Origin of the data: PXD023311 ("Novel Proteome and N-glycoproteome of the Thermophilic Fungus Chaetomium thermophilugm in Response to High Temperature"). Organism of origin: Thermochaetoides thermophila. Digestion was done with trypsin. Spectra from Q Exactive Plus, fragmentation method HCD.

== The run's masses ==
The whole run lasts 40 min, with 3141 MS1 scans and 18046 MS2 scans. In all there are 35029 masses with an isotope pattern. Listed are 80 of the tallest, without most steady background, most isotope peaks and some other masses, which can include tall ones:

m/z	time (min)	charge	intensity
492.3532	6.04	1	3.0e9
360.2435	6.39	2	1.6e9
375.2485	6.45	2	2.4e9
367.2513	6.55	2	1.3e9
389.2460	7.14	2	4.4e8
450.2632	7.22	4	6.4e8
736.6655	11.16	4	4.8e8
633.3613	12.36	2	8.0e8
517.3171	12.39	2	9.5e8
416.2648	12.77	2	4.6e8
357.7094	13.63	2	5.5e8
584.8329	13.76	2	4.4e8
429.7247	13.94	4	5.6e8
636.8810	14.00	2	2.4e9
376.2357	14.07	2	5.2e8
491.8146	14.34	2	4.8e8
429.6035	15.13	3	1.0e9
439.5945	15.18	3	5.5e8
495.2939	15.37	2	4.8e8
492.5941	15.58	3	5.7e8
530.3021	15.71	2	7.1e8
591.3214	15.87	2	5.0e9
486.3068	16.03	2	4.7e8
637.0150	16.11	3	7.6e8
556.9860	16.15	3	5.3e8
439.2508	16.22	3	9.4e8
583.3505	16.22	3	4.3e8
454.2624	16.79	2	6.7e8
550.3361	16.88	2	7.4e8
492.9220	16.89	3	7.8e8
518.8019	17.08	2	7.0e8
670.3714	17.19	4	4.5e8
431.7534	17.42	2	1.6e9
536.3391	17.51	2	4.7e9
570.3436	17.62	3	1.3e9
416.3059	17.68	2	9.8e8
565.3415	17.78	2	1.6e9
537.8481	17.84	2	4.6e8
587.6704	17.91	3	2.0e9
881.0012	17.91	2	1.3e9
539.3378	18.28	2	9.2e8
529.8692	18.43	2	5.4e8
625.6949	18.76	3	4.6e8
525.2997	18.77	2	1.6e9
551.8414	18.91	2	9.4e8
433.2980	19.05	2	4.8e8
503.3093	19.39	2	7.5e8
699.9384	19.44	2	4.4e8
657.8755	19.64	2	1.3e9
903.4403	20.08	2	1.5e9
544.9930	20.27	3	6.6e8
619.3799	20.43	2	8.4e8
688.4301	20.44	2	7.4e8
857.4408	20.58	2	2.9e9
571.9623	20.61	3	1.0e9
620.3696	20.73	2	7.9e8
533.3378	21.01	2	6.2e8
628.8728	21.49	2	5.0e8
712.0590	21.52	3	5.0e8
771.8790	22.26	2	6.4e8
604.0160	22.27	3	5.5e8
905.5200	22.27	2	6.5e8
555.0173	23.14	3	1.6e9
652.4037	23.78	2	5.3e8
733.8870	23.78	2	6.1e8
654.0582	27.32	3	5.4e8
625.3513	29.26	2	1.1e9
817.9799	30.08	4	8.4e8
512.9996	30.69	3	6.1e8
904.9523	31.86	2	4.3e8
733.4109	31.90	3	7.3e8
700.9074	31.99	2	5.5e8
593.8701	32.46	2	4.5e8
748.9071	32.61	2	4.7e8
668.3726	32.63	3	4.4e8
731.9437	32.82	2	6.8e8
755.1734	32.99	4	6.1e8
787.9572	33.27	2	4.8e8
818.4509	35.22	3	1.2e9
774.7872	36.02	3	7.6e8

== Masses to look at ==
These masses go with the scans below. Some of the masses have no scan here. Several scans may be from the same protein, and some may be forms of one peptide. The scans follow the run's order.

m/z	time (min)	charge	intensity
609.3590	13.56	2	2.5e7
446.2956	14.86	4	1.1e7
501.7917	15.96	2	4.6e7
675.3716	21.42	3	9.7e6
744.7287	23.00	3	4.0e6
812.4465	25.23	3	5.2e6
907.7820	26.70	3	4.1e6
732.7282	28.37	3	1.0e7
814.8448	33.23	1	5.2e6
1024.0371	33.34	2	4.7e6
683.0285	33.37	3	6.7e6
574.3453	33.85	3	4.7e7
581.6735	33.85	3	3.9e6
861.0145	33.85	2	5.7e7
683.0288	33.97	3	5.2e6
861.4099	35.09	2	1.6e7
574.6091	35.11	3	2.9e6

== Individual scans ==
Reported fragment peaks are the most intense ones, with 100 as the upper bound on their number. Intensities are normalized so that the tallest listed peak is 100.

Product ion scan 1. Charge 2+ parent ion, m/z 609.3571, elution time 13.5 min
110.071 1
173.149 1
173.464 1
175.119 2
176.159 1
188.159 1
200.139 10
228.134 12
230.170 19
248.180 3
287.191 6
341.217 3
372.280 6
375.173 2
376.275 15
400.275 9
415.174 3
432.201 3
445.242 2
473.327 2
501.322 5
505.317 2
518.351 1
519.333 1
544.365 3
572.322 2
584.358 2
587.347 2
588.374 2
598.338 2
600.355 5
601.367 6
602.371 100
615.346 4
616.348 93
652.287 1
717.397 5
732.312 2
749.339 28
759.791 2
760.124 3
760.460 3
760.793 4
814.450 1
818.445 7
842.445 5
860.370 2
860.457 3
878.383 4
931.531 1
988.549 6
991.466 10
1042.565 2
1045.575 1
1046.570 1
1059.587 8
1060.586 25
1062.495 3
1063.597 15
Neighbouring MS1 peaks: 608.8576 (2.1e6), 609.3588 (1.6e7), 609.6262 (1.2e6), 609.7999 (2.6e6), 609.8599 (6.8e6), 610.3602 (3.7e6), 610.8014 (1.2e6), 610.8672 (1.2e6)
Potential peptides: {"(tmt)-GITDPEK(tmt)": 0.99}
Ions assigned: y1 at 376.28 | y2 at 505.32 | y3 at 602.37 | y4 at 717.40 | y5 at 818.45 | y6 at 931.53 | b1 at 287.19 | b2 at 400.28 | b3 at 501.32 | b4 at 616.35 | b6 at 842.45 | y3-H2O at 584.36 | b4-H2O at 598.34 | a2 at 372.28 | a3 at 473.33 | a6 at 814.45 | prec-H2O++ at 600.36 | whole tag at 230.17

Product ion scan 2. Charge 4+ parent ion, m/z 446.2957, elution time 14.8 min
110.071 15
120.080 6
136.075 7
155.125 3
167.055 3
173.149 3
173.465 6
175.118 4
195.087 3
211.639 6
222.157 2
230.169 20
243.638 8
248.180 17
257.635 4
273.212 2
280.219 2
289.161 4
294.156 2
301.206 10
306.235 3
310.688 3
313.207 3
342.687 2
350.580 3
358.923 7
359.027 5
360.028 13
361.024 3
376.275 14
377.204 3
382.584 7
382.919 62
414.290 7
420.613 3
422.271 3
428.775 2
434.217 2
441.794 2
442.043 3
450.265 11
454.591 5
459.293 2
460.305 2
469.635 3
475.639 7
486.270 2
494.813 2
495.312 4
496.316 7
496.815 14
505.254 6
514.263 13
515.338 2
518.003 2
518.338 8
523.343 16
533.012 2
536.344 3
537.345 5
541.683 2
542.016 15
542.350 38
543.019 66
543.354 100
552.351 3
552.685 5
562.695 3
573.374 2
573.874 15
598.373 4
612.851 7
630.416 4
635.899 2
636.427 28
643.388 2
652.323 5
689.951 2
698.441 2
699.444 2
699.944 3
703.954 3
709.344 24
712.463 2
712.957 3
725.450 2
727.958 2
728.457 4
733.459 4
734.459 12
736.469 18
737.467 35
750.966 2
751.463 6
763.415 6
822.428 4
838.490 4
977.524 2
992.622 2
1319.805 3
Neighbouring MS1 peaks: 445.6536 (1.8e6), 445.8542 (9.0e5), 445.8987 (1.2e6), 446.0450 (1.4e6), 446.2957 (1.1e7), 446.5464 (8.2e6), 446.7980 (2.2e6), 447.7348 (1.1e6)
Potential peptides: {"(tmt)-K(tmt)K(tmt)SDIFK(tmt)": 0.99}
Ions assigned: y1 at 376.28 | y2 at 523.34 | y3 at 636.43 | y5 at 838.49 | y6++ at 598.37 | b4++ at 573.87 | b4+++ at 382.92 | b5++ at 630.42 | b5+++ at 420.61 | b6++ at 703.95 | b6+++ at 469.64 | prec-H2O++++ at 441.79 | prec-NH3++++ at 442.04 | imm. F at 120.08 | whole tag at 230.17
Probable second peptide in the scan: (tmt)-M(ox)HLGFAQMR (3+, m/z 445.90): y1 at 175.12 | y3 at 434.22 | y4 at 505.25 | b2 at 514.26 | y5 at 652.32 | y6 at 709.34 | y7 at 822.43

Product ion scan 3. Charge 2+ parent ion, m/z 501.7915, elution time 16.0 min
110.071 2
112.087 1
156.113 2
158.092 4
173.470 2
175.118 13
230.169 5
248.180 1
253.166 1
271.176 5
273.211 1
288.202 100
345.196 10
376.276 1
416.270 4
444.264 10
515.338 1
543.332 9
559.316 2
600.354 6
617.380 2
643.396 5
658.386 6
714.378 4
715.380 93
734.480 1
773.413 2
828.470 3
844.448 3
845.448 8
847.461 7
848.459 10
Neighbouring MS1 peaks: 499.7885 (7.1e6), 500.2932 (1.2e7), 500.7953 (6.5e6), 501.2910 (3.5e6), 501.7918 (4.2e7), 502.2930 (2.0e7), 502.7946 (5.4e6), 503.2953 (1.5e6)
Potential peptides: {"(tmt)-DVVGDLR": 0.99}
Ions assigned: y1 at 175.12 | y2 at 288.20 | y5 at 559.32 | y6 at 658.39 | b1 at 345.20 | b2 at 444.26 | b3 at 543.33 | b4 at 600.35 | b5 at 715.38 | b6 at 828.47 | y1-NH3 at 158.09 | y2-NH3 at 271.18 | a2 at 416.27 | a3 at 515.34 | imm. R-NH3 at 112.09 | whole tag at 230.17

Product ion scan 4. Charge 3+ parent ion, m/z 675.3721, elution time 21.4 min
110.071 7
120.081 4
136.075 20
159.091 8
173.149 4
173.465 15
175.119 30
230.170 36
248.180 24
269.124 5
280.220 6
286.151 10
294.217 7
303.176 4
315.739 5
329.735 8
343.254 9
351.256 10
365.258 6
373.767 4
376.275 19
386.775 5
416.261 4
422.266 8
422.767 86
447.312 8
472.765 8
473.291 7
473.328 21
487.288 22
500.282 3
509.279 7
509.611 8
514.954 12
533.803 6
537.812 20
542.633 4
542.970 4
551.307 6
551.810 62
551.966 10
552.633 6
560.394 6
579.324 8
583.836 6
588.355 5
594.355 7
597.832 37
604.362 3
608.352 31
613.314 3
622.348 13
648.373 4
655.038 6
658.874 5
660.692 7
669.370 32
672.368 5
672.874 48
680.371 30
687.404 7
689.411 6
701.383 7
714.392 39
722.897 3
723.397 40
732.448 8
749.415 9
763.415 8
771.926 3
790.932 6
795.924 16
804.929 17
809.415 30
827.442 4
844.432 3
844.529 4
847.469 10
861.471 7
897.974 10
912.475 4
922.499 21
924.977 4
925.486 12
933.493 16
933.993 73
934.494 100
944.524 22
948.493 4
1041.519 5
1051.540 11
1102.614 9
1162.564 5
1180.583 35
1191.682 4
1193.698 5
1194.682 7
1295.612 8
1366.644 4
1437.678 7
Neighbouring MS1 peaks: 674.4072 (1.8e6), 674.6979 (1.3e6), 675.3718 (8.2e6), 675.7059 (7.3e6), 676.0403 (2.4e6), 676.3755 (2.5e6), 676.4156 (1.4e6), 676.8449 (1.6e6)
Potential peptides: {"(tmt)-K(tmt)AADEEIETYIQR": 0.99}
Ions assigned: y1 at 175.12 | y2 at 303.18 | y3 at 416.26 | y4 at 579.32 | y5 at 680.37 | y6 at 809.42 | y7 at 922.50 | y8 at 1051.54 | y9 at 1180.58 | y10 at 1295.61 | y11 at 1366.64 | y12 at 1437.68 | b1++ at 294.22 | b2++ at 329.74 | b3++ at 365.26 | b4 at 844.53 | b4++ at 422.77 | b5++ at 487.29 | b6 at 1102.61 | b6++ at 551.81 | b7++ at 608.35 | b8++ at 672.87 | b9++ at 723.40 | b10++ at 804.93 | b11++ at 861.47 | y2-NH3 at 286.15 | y9-H2O at 1162.56 | b9-H2O++ at 714.39 | b10-H2O++ at 795.92 | prec-H2O+++ at 669.37 | imm. Y at 136.08 | whole tag at 230.17

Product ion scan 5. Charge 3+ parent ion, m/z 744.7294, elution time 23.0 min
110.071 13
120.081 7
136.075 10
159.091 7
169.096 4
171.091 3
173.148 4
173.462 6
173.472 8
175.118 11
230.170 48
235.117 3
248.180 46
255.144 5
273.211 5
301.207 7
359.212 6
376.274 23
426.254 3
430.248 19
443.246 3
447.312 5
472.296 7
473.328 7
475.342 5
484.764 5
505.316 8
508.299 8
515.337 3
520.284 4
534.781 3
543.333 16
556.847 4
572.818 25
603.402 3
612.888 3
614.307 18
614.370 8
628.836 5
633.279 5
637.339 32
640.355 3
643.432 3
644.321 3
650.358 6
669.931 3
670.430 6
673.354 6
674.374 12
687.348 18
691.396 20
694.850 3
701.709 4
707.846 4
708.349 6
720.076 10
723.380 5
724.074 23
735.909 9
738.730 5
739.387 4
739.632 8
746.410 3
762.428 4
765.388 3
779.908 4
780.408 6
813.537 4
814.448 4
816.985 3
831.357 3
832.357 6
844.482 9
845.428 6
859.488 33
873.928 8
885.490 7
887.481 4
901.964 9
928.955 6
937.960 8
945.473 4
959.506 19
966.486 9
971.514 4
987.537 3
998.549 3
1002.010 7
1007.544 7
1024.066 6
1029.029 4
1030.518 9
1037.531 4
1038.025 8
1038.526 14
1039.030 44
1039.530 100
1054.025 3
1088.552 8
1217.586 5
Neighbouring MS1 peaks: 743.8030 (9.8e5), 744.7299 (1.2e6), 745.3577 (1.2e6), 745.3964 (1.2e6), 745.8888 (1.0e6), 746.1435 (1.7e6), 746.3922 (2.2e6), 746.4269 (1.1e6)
Potential peptides: {"(tmt)-AEIMAVDEERPAWEK(tmt)": 0.99}
Ions assigned: y1 at 376.27 | y2 at 505.32 | y3 at 691.40 | y4 at 762.43 | y5 at 859.49 | y6++ at 508.30 | y7++ at 572.82 | y8++ at 637.34 | y9++ at 694.85 | y11++ at 779.91 | y12++ at 845.43 | y13++ at 901.96 | y14++ at 966.49 | b1 at 301.21 | b2 at 430.25 | b3 at 543.33 | b4 at 674.37 | b6 at 844.48 | b7 at 959.51 | b8 at 1088.55 | b9 at 1217.59 | b10++ at 687.35 | b14++ at 928.96 | y6-NH3 at 998.55 | y8-NH3++ at 628.84 | a1 at 273.21 | a3 at 515.34 | prec-H2O+++ at 738.73 | imm. W at 159.09 | whole tag at 230.17 | y11++ 13C at 780.41

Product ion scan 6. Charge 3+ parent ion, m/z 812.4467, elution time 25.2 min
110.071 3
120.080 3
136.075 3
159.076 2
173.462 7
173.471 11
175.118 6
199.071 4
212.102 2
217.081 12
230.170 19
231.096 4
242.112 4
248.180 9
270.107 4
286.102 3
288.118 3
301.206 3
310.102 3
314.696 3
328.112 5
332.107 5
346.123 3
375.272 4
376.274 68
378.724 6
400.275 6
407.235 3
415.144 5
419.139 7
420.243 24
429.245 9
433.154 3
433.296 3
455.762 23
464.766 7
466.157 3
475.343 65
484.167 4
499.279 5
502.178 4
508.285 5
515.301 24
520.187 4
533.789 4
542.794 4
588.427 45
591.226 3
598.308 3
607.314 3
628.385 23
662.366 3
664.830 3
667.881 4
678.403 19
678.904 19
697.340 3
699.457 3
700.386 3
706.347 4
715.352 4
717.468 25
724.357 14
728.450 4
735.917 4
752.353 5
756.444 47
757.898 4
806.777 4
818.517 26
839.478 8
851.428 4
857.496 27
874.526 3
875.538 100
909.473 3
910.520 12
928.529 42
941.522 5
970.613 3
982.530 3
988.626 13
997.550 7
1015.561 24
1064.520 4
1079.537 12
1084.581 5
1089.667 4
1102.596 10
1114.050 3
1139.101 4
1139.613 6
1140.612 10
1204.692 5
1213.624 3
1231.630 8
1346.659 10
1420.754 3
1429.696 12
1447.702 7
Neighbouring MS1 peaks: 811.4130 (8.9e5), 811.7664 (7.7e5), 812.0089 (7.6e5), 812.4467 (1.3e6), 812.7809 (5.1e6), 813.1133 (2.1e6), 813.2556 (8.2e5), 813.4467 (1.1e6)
Potential peptides: {"(tmt)-AVDLQTASSEDTIGTEIVK(tmt)": 0.99}
Ions assigned: y1 at 376.27 | y2 at 475.34 | y3 at 588.43 | y4 at 717.47 | y5 at 818.52 | y6 at 875.54 | y7 at 988.63 | y8 at 1089.67 | y9 at 1204.69 | b1 at 301.21 | b2 at 400.28 | b3 at 515.30 | b4 at 628.39 | b5 at 756.44 | b6 at 857.50 | b7 at 928.53 | b8 at 1015.56 | b9 at 1102.60 | b10 at 1231.63 | b11 at 1346.66 | b12 at 1447.70 | y4-H2O at 699.46 | y7-H2O at 970.61 | b6-H2O at 839.48 | b7-H2O at 910.52 | b8-H2O at 997.55 | b9-H2O at 1084.58 | b10-H2O at 1213.62 | b12-H2O at 1429.70 | a5 at 728.45 | prec-NH3+++ at 806.78 | internal AS at 159.08 | internal SE-H2O at 199.07 | internal SE at 217.08 | internal TE at 231.10 | internal GTE-H2O at 270.11 | internal GTE at 288.12 | internal EDT-H2O at 328.11 | internal SED at 332.11 | internal EDT at 346.12 | internal SSED at 419.14 | internal SEDT at 433.15 | whole tag at 230.17

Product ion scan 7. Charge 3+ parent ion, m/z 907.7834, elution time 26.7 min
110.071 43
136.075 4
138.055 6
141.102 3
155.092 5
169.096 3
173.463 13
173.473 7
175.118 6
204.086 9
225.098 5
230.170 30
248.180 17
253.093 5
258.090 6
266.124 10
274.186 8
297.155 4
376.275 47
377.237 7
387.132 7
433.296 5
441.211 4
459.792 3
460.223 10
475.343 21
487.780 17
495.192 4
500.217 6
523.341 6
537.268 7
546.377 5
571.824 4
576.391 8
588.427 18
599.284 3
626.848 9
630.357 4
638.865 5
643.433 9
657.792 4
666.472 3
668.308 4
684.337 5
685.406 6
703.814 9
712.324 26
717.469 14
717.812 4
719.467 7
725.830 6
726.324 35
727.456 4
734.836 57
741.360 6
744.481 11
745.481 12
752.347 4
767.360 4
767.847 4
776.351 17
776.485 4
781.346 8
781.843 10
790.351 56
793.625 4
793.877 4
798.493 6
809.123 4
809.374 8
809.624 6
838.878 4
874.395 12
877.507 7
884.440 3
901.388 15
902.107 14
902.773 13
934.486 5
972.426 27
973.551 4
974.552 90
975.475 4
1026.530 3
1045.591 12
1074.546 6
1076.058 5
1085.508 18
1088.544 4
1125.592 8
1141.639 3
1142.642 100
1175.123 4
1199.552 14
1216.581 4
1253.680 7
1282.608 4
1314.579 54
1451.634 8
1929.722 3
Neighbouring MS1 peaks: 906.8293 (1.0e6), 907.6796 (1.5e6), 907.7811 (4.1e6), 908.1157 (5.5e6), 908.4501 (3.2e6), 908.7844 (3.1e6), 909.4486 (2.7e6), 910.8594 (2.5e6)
Potential peptides: {"(tmt)-FC(cam)FGC(cam)ALNDHQPAPC(cam)ELVK(tmt)": 0.99}
Ions assigned: y1 at 376.28 | y2 at 475.34 | y3 at 588.43 | y4 at 717.47 | y5 at 877.51 | y6 at 974.55 | y6++ at 487.78 | y7 at 1045.59 | y8 at 1142.64 | y8++ at 571.82 | b1 at 377.24 | b2 at 537.27 | b3 at 684.34 | b4 at 741.36 | b5 at 901.39 | b6 at 972.43 | b7 at 1085.51 | b8 at 1199.55 | b9 at 1314.58 | b10 at 1451.63 | b10++ at 726.32 | b11++ at 790.35 | b12++ at 838.88 | b13++ at 874.40 | y9-NH3 at 1253.68 | y9-H2O++ at 626.85 | b10-NH3++ at 717.81 | b11-H2O++ at 781.35 | b11-NH3++ at 781.84 | prec-NH3+++ at 902.11 | internal PA-CO at 141.10 | internal PA at 169.10 | internal DH-CO at 225.10 | internal DH at 253.09 | internal PC(cam) at 258.09 | internal HQ at 266.12 | internal QPA at 297.16 | internal PC(cam)E at 387.13 | internal NDHQ at 495.19 | internal PC(cam)EL at 500.22 | internal PC(cam)ELV at 599.28 | internal PAPC(cam)EL at 668.31 | imm. H at 110.07 | whole tag at 230.17

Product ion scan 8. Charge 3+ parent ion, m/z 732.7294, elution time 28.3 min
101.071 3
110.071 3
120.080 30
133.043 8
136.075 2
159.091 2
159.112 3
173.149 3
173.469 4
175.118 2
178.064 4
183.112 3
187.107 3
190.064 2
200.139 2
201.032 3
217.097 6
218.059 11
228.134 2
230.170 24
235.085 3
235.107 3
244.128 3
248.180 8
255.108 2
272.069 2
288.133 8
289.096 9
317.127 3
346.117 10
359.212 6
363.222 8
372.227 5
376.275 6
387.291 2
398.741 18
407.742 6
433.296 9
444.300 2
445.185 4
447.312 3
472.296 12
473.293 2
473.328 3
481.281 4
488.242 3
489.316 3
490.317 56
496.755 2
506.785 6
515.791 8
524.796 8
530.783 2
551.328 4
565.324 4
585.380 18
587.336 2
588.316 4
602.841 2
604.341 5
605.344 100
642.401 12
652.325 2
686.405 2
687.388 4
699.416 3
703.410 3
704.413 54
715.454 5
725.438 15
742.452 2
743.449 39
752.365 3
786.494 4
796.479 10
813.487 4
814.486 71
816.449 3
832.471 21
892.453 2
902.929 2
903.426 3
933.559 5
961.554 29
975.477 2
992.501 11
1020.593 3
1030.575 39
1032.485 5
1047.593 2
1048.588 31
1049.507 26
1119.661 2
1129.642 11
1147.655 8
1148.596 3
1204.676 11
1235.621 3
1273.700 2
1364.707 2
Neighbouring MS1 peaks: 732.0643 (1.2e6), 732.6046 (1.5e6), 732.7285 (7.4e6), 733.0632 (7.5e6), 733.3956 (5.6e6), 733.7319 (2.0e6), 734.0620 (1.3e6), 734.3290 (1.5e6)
Potential peptides: not identified

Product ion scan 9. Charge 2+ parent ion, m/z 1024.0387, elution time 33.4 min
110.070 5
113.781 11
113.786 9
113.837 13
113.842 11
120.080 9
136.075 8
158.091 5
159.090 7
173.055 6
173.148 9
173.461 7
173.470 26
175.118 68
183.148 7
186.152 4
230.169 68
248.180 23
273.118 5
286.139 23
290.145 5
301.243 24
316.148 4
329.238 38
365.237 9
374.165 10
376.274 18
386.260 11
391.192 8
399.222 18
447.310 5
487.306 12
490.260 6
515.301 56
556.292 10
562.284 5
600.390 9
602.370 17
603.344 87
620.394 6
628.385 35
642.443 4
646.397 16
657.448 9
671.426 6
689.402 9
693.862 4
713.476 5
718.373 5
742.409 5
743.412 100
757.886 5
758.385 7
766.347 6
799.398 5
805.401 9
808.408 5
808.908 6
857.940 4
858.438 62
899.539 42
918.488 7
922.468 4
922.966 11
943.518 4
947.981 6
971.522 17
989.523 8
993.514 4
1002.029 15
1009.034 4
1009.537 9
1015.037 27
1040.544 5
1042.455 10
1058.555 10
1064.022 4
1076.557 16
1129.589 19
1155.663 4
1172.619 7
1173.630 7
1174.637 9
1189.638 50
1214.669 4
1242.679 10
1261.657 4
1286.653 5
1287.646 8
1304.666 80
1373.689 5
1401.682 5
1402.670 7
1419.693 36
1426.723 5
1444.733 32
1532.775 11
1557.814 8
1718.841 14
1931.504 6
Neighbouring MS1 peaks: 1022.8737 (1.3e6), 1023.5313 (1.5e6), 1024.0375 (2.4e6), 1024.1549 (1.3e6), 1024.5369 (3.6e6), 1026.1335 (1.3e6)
Potential peptides: {"(tmt)-VGELN(deam)DISALSDLVTDR": 0.99}
Ions assigned: y1 at 175.12 | y2 at 290.15 | y3 at 391.19 | y4 at 490.26 | y5 at 603.34 | y6 at 718.37 | y7 at 805.40 | y8 at 918.49 | y9 at 989.52 | y10 at 1076.56 | y11 at 1189.64 | y12 at 1304.67 | y13 at 1419.69 | y14 at 1532.78 | y16 at 1718.84 | b1 at 329.24 | b2 at 386.26 | b3 at 515.30 | b4 at 628.39 | b5 at 743.41 | b6 at 858.44 | b7 at 971.52 | b8 at 1058.56 | b9 at 1129.59 | b10 at 1242.68 | b12 at 1444.73 | b13 at 1557.81 | y1-NH3 at 158.09 | y2-NH3 at 273.12 | y3-NH3 at 374.17 | y11-NH3 at 1172.62 | y12-H2O at 1286.65 | y12-NH3 at 1287.65 | y13-H2O at 1401.68 | y13-NH3 at 1402.67 | y14-H2O++ at 757.89 | y14-NH3++ at 758.39 | b8-H2O at 1040.54 | b12-H2O at 1426.72 | a1 at 301.24 | a3 at 487.31 | a4 at 600.39 | prec-H2O++ at 1015.04 | internal DIS at 316.15 | whole tag at 230.17 | y11-NH3 13C at 1173.63 | y11-NH3 13C2 at 1174.64

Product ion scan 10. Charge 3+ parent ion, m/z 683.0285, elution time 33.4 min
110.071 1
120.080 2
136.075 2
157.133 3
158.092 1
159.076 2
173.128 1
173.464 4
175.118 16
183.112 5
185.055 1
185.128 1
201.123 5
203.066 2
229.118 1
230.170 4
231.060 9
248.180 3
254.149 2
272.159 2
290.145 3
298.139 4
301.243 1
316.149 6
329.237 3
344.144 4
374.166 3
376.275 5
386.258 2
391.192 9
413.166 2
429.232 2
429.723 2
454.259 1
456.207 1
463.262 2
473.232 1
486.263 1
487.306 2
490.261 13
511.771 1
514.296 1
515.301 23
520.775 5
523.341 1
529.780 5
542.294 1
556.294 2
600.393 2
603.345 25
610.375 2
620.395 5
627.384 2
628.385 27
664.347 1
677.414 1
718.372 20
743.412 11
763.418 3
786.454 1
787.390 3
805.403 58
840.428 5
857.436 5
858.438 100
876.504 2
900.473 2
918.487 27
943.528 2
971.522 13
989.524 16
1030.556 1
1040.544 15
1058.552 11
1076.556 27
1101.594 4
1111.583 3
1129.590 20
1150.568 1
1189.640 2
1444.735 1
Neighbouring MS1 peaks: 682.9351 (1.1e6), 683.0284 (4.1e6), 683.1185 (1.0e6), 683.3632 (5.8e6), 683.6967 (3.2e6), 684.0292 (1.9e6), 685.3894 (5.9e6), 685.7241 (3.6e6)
Same neutral mass as scan 9, at another charge and at about the same time. Recurring here: scan 9's y4, y5, y6, y7, y8, y9, y10 and y11.
Potential peptides: {"(tmt)-VGELN(deam)DISALSDLVTDR": 0.99}
Ions assigned: y1 at 175.12 | y2 at 290.15 | y3 at 391.19 | y4 at 490.26 | y5 at 603.35 | y6 at 718.37 | y7 at 805.40 | y8 at 918.49 | y9 at 989.52 | y10 at 1076.56 | y11 at 1189.64 | b1 at 329.24 | b2 at 386.26 | b3 at 515.30 | b4 at 628.39 | b5 at 743.41 | b6 at 858.44 | b7 at 971.52 | b8 at 1058.55 | b9 at 1129.59 | b12 at 1444.74 | y1-NH3 at 158.09 | y3-NH3 at 374.17 | y4-NH3 at 473.23 | y7-H2O at 787.39 | y8-H2O at 900.47 | y9-H2O++ at 486.26 | y10-H2O++ at 529.78 | b4-H2O at 610.38 | b6-H2O at 840.43 | b8-H2O at 1040.54 | b9-H2O at 1111.58 | a1 at 301.24 | a3 at 487.31 | a4 at 600.39 | a7 at 943.53 | a8 at 1030.56 | a9 at 1101.59 | internal AL-CO at 157.13 | internal SA at 159.08 | internal IS-CO at 173.13 | internal IS-H2O at 183.11 | internal SD-H2O at 185.06 | internal AL at 185.13 | internal IS at 201.12 | internal SD at 203.07 | internal LN(deam) at 229.12 | internal N(deam)D at 231.06 | internal ISA-H2O at 254.15 | internal ISA at 272.16 | internal DIS-H2O at 298.14 | internal DIS at 316.15 | internal LN(deam)D at 344.14 | internal LSDL at 429.23 | whole tag at 230.17

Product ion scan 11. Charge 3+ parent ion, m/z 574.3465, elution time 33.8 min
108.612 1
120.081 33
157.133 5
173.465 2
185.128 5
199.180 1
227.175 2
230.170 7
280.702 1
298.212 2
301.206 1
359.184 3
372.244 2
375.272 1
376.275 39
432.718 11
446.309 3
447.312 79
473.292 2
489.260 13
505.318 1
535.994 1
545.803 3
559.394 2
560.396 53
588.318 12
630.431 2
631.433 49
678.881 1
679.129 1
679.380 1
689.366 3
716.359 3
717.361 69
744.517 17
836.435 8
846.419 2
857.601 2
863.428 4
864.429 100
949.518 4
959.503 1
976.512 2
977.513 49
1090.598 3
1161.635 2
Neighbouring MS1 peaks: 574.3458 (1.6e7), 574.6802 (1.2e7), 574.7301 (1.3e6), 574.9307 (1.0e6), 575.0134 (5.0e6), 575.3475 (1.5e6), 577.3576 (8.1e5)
Potential peptides: {"(tmt)-AATDEFLLALAK(tmt)": 0.99}
Ions assigned: y1 at 376.28 | y2 at 447.31 | y3 at 560.40 | y3++ at 280.70 | y4 at 631.43 | y5 at 744.52 | y6 at 857.60 | b1 at 301.21 | b2 at 372.24 | b3 at 473.29 | b4 at 588.32 | b5 at 717.36 | b6 at 864.43 | b7 at 977.51 | b8 at 1090.60 | b9 at 1161.64 | b6-H2O at 846.42 | b7-H2O at 959.50 | a5 at 689.37 | a6 at 836.44 | a7 at 949.52 | internal LA-CO at 157.13 | internal LA at 185.13 | internal LL-CO at 199.18 | internal LL at 227.18 | internal LLA at 298.21 | imm. F at 120.08 | whole tag at 230.17

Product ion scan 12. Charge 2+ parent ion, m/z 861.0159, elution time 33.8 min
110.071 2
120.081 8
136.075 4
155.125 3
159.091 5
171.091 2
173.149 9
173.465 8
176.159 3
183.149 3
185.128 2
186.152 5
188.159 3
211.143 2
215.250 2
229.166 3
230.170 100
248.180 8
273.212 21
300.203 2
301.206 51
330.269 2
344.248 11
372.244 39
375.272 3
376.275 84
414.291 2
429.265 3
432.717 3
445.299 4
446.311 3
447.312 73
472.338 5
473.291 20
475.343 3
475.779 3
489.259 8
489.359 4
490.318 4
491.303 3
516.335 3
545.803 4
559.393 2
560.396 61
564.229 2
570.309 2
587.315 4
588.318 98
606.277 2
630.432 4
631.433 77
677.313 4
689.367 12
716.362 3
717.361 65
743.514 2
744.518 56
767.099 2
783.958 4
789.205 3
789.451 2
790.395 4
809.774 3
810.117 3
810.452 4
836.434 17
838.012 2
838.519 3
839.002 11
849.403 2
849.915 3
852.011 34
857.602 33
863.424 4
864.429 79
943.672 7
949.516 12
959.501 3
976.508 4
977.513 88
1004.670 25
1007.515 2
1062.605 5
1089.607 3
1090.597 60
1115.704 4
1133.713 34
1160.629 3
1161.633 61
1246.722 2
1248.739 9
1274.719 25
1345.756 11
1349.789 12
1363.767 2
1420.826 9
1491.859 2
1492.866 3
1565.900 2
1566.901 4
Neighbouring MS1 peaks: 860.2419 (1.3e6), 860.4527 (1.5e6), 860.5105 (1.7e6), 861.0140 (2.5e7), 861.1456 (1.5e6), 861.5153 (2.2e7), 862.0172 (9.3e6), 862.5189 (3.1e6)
The same neutral mass as scan 11, at another charge and at about the same time. The peaks in common include scan 11's b8, b9, y1, y2, y3, y4, y5 and y6.
Potential peptides: {"(tmt)-AATDEFLLALAK(tmt)": 0.99}
Ions assigned: y1 at 376.28 | y2 at 447.31 | y3 at 560.40 | y4 at 631.43 | y5 at 744.52 | y6 at 857.60 | y7 at 1004.67 | y8 at 1133.71 | y9 at 1248.74 | y10 at 1349.79 | y11 at 1420.83 | b1 at 301.21 | b2 at 372.24 | b3 at 473.29 | b4 at 588.32 | b5 at 717.36 | b6 at 864.43 | b7 at 977.51 | b8 at 1090.60 | b9 at 1161.63 | b10 at 1274.72 | b11 at 1345.76 | y8-H2O at 1115.70 | b4-H2O at 570.31 | b7-H2O at 959.50 | a1 at 273.21 | a2 at 344.25 | a3 at 445.30 | a5 at 689.37 | a6 at 836.43 | a7 at 949.52 | a8 at 1062.61 | a10 at 1246.72 | prec-H2O++ at 852.01 | internal LA at 185.13 | imm. F at 120.08 | whole tag at 230.17

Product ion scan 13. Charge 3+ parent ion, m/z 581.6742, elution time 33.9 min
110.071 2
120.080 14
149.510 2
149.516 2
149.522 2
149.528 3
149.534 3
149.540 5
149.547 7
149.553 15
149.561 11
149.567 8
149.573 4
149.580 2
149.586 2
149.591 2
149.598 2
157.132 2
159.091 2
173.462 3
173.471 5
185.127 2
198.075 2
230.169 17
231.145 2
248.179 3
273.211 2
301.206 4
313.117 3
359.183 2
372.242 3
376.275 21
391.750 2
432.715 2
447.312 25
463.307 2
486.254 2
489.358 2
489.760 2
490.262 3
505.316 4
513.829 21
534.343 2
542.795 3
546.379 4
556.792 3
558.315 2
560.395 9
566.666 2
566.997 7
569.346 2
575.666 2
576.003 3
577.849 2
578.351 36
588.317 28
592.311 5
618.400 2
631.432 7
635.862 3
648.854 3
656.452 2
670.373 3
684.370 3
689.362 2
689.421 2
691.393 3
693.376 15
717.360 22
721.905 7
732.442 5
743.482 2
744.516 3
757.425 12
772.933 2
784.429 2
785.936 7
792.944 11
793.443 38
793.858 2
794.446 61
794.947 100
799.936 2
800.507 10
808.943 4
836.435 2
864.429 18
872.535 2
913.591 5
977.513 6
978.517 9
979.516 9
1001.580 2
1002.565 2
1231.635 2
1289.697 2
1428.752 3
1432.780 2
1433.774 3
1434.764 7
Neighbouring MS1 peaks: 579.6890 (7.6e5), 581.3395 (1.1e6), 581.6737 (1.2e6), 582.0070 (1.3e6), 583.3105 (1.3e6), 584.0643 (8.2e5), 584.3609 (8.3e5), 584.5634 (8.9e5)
Potential peptides: no reliable match

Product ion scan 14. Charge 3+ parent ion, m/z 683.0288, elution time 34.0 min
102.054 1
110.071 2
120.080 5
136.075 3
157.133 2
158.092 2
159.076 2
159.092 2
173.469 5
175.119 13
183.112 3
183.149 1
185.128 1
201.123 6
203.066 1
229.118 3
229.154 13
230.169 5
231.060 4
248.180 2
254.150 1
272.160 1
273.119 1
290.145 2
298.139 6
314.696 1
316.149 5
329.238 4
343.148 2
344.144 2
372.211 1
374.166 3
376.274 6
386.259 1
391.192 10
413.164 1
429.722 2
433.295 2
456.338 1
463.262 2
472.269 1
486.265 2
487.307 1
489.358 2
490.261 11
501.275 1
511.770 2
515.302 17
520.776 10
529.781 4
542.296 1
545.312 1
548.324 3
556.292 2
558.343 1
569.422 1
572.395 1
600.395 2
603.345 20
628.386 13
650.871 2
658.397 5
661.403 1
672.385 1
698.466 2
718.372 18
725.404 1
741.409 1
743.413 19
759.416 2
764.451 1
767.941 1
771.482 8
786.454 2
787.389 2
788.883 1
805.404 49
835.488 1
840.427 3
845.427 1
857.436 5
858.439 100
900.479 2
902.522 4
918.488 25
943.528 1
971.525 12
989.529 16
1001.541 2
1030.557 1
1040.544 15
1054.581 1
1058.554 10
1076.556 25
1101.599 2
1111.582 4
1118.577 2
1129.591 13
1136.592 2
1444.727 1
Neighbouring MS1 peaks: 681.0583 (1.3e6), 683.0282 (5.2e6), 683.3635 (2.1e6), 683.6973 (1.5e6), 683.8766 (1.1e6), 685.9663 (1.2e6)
The same precursor as scan 10. Shared peaks include that scan's y3, y4, y5, y6, y7, y8, y9 and y10.
Potential peptides: {"(tmt)-VGELN(deam)DISALSDLVTDR": 0.99}
Ions assigned: y1 at 175.12 | y2 at 290.15 | y3 at 391.19 | y4 at 490.26 | y5 at 603.35 | y6 at 718.37 | y7 at 805.40 | y8 at 918.49 | y9 at 989.53 | y10 at 1076.56 | b1 at 329.24 | b2 at 386.26 | b3 at 515.30 | b4 at 628.39 | b5 at 743.41 | b6 at 858.44 | b7 at 971.53 | b8 at 1058.55 | b9 at 1129.59 | b12 at 1444.73 | y1-NH3 at 158.09 | y2-NH3 at 273.12 | y3-NH3 at 374.17 | y7-H2O at 787.39 | y8-H2O at 900.48 | y9-H2O++ at 486.27 | y10-H2O++ at 529.78 | b5-H2O at 725.40 | b6-H2O at 840.43 | b8-H2O at 1040.54 | b9-H2O at 1111.58 | a3 at 487.31 | a4 at 600.40 | a7 at 943.53 | a8 at 1030.56 | a9 at 1101.60 | internal AL-CO at 157.13 | internal SA at 159.08 | internal IS-H2O at 183.11 | internal AL at 185.13 | internal IS at 201.12 | internal SD at 203.07 | internal LN(deam) at 229.12 | internal N(deam)D at 231.06 | internal ISA-H2O at 254.15 | internal ISA at 272.16 | internal DIS-H2O at 298.14 | internal DIS at 316.15 | internal LN(deam)D at 344.14 | imm. E at 102.05 | whole tag at 230.17

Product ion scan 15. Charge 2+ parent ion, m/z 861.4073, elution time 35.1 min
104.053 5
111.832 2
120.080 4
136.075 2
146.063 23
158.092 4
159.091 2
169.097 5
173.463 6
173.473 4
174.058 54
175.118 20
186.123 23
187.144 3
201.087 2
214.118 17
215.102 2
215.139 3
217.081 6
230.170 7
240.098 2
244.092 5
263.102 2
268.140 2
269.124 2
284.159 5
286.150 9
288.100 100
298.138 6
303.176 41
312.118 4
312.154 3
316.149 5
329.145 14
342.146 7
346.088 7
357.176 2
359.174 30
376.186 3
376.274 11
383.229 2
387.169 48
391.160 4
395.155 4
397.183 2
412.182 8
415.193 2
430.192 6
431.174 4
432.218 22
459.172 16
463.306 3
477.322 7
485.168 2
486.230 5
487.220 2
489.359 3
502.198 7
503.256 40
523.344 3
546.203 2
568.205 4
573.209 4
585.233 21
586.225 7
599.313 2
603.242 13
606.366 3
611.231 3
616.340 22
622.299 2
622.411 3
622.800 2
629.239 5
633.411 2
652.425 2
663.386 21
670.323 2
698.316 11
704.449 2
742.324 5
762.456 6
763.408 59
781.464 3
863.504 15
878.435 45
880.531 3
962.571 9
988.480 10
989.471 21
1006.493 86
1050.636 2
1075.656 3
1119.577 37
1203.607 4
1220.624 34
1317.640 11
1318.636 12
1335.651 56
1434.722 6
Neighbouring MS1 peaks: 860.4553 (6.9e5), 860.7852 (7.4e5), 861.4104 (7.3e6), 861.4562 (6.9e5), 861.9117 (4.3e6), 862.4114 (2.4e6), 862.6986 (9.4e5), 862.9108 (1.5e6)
Potential peptides: {"(ac)-MNVDTIQDFLAEQR": 0.99}
Ions assigned: y1 at 175.12 | y2 at 303.18 | y3 at 432.22 | y4 at 503.26 | y5 at 616.34 | y6 at 763.41 | y7 at 878.44 | y8 at 1006.49 | y9 at 1119.58 | y10 at 1220.62 | y11 at 1335.65 | y12 at 1434.72 | b1 at 174.06 | b2 at 288.10 | b3 at 387.17 | b4 at 502.20 | b5 at 603.24 | y1-NH3 at 158.09 | y2-NH3 at 286.15 | y3-NH3 at 415.19 | y4-NH3 at 486.23 | y5-NH3 at 599.31 | y8-H2O at 988.48 | y8-NH3 at 989.47 | y10-NH3 at 1203.61 | y11-H2O at 1317.64 | b4-NH3 at 485.17 | b5-H2O at 585.23 | b6-H2O at 698.32 | a1 at 146.06 | a3 at 359.17 | internal NV-CO at 186.12 | internal TI-CO at 187.14 | internal AE at 201.09 | internal NV at 214.12 | internal VD at 215.10 | internal TI at 215.14 | internal DT at 217.08 | internal QD at 244.09 | internal DF at 263.10 | internal VDT-H2O at 298.14 | internal VDT at 316.15 | internal NVD at 329.15 | internal IQD at 357.18 | internal DFL at 376.19 | internal QDF at 391.16 | internal NVDT at 430.19 | imm. M at 104.05 | imm. F at 120.08 | y11-H2O 13C at 1318.64

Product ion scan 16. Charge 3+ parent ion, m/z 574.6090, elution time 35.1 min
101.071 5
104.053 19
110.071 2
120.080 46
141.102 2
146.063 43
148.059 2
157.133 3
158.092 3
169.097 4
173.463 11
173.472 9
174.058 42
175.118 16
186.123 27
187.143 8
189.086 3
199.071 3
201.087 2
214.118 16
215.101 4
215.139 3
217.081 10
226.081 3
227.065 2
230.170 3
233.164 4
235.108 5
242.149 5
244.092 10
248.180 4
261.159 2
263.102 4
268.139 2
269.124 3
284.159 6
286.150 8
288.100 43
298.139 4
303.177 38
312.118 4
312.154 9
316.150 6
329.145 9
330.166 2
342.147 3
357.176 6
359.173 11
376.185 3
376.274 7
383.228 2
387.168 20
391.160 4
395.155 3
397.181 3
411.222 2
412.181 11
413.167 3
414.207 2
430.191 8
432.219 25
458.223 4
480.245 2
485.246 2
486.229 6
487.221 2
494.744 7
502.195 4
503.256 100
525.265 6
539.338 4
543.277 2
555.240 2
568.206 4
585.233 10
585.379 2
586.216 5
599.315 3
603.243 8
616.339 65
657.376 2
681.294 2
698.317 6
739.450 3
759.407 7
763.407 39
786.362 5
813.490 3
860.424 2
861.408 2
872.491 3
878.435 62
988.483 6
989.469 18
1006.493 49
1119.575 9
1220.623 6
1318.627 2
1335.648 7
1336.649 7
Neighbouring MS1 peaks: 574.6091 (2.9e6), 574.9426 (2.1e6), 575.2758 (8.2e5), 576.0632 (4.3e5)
Same neutral mass as scan 15, at another charge and at about the same time. Recurring here: scan 15's y4, y5, y6, y7, y8, y9, y10 and y11.
Potential peptides: {"(ac)-MNVDTIQDFLAEQR": 0.99}
Ions assigned: y1 at 175.12 | y2 at 303.18 | y3 at 432.22 | y4 at 503.26 | y5 at 616.34 | y6 at 763.41 | y7 at 878.44 | y8 at 1006.49 | y9 at 1119.58 | y10 at 1220.62 | y11 at 1335.65 | b1 at 174.06 | b2 at 288.10 | b3 at 387.17 | b4 at 502.20 | b5 at 603.24 | y1-NH3 at 158.09 | y2-NH3 at 286.15 | y3-H2O at 414.21 | y4-H2O at 485.25 | y4-NH3 at 486.23 | y5-NH3 at 599.32 | y7-H2O at 860.42 | y7-NH3 at 861.41 | y8-H2O at 988.48 | y8-NH3 at 989.47 | y8-H2O++ at 494.74 | y11-NH3 at 1318.63 | b5-H2O at 585.23 | b5-NH3 at 586.22 | b6-H2O at 698.32 | a1 at 146.06 | a3 at 359.17 | internal NV-CO at 186.12 | internal TI-CO at 187.14 | internal DT-CO at 189.09 | internal DT-H2O at 199.07 | internal AE at 201.09 | internal NV at 214.12 | internal VD at 215.10 | internal TI at 215.14 | internal DT at 217.08 | internal FL-CO at 233.16 | internal DF-CO at 235.11 | internal IQ at 242.15 | internal QD at 244.09 | internal FL at 261.16 | internal DF at 263.10 | internal VDT-H2O at 298.14 | internal DTI-H2O at 312.15 | internal VDT at 316.15 | internal NVD at 329.15 | internal DTI at 330.17 | internal IQD at 357.18 | internal DFL at 376.19 | internal QDF at 391.16 | internal NVDT at 430.19 | internal DTIQ at 458.22 | imm. Q at 101.07 | imm. M at 104.05 | imm. F at 120.08 | y11 13C at 1336.65

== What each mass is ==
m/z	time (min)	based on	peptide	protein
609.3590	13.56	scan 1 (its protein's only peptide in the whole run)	(tmt)-GITDPEK(tmt)	GMP synthase [glutamine-hydrolyzing] (G0S7K1) (rests on one peptide)
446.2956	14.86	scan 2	(tmt)-K(tmt)K(tmt)SDIFK(tmt)	acetylornithine transaminase (G0S227)
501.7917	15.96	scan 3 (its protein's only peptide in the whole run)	(tmt)-DVVGDLR	F-actin-capping protein subunit beta (G0SDY5) (rests on one peptide)
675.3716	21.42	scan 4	(tmt)-K(tmt)AADEEIETYIQR	Putative cap-binding protein (G0SE05)
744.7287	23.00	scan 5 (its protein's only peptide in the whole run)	(tmt)-AEIMAVDEERPAWEK(tmt)	Putative cytochrome P450 protein (G0S158) (rests on one peptide)
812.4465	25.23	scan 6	(tmt)-AVDLQTASSEDTIGTEIVK(tmt)	Putative cap-binding protein (G0SE05)
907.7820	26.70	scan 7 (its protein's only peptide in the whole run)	(tmt)-FC(cam)FGC(cam)ALNDHQPAPC(cam)ELVK(tmt)	RBR-type E3 ubiquitin transferase (G0S2K0) (rests on one peptide)
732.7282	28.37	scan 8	unknown	-
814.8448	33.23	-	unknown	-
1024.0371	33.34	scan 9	(tmt)-VGELN(deam)DISALSDLVTDR	acetylornithine transaminase (G0S227)
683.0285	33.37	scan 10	(tmt)-VGELN(deam)DISALSDLVTDR	acetylornithine transaminase (G0S227)
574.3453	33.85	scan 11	(tmt)-AATDEFLLALAK(tmt)	acetylornithine transaminase (G0S227)
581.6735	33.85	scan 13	unknown	-
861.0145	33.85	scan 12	(tmt)-AATDEFLLALAK(tmt)	acetylornithine transaminase (G0S227)
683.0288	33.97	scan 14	(tmt)-VGELN(deam)DISALSDLVTDR	acetylornithine transaminase (G0S227)
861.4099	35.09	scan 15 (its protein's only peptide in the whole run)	(ac)-MNVDTIQDFLAEQR	26S proteasome regulatory subunit rpn9-like protein (G0SB34) (rests on one peptide)
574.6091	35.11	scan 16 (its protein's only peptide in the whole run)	(ac)-MNVDTIQDFLAEQR	26S proteasome regulatory subunit rpn9-like protein (G0SB34) (rests on one peptide)

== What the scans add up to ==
- Scans 2, 9, 10, 11, 12 and 14: 3 peptides of acetylornithine transaminase (CTHT_0015760, G0S227, Chaetomium thermophilum). These scans cover residues 219-235, 252-263 and 364-370 of its 452 residues.
- Scans 4 and 6: 2 peptides of Putative cap-binding protein (CTHT_0061970, G0SE05, Chaetomium thermophilum). These scans cover residues 171-189 and 559-571 of its 841 residues.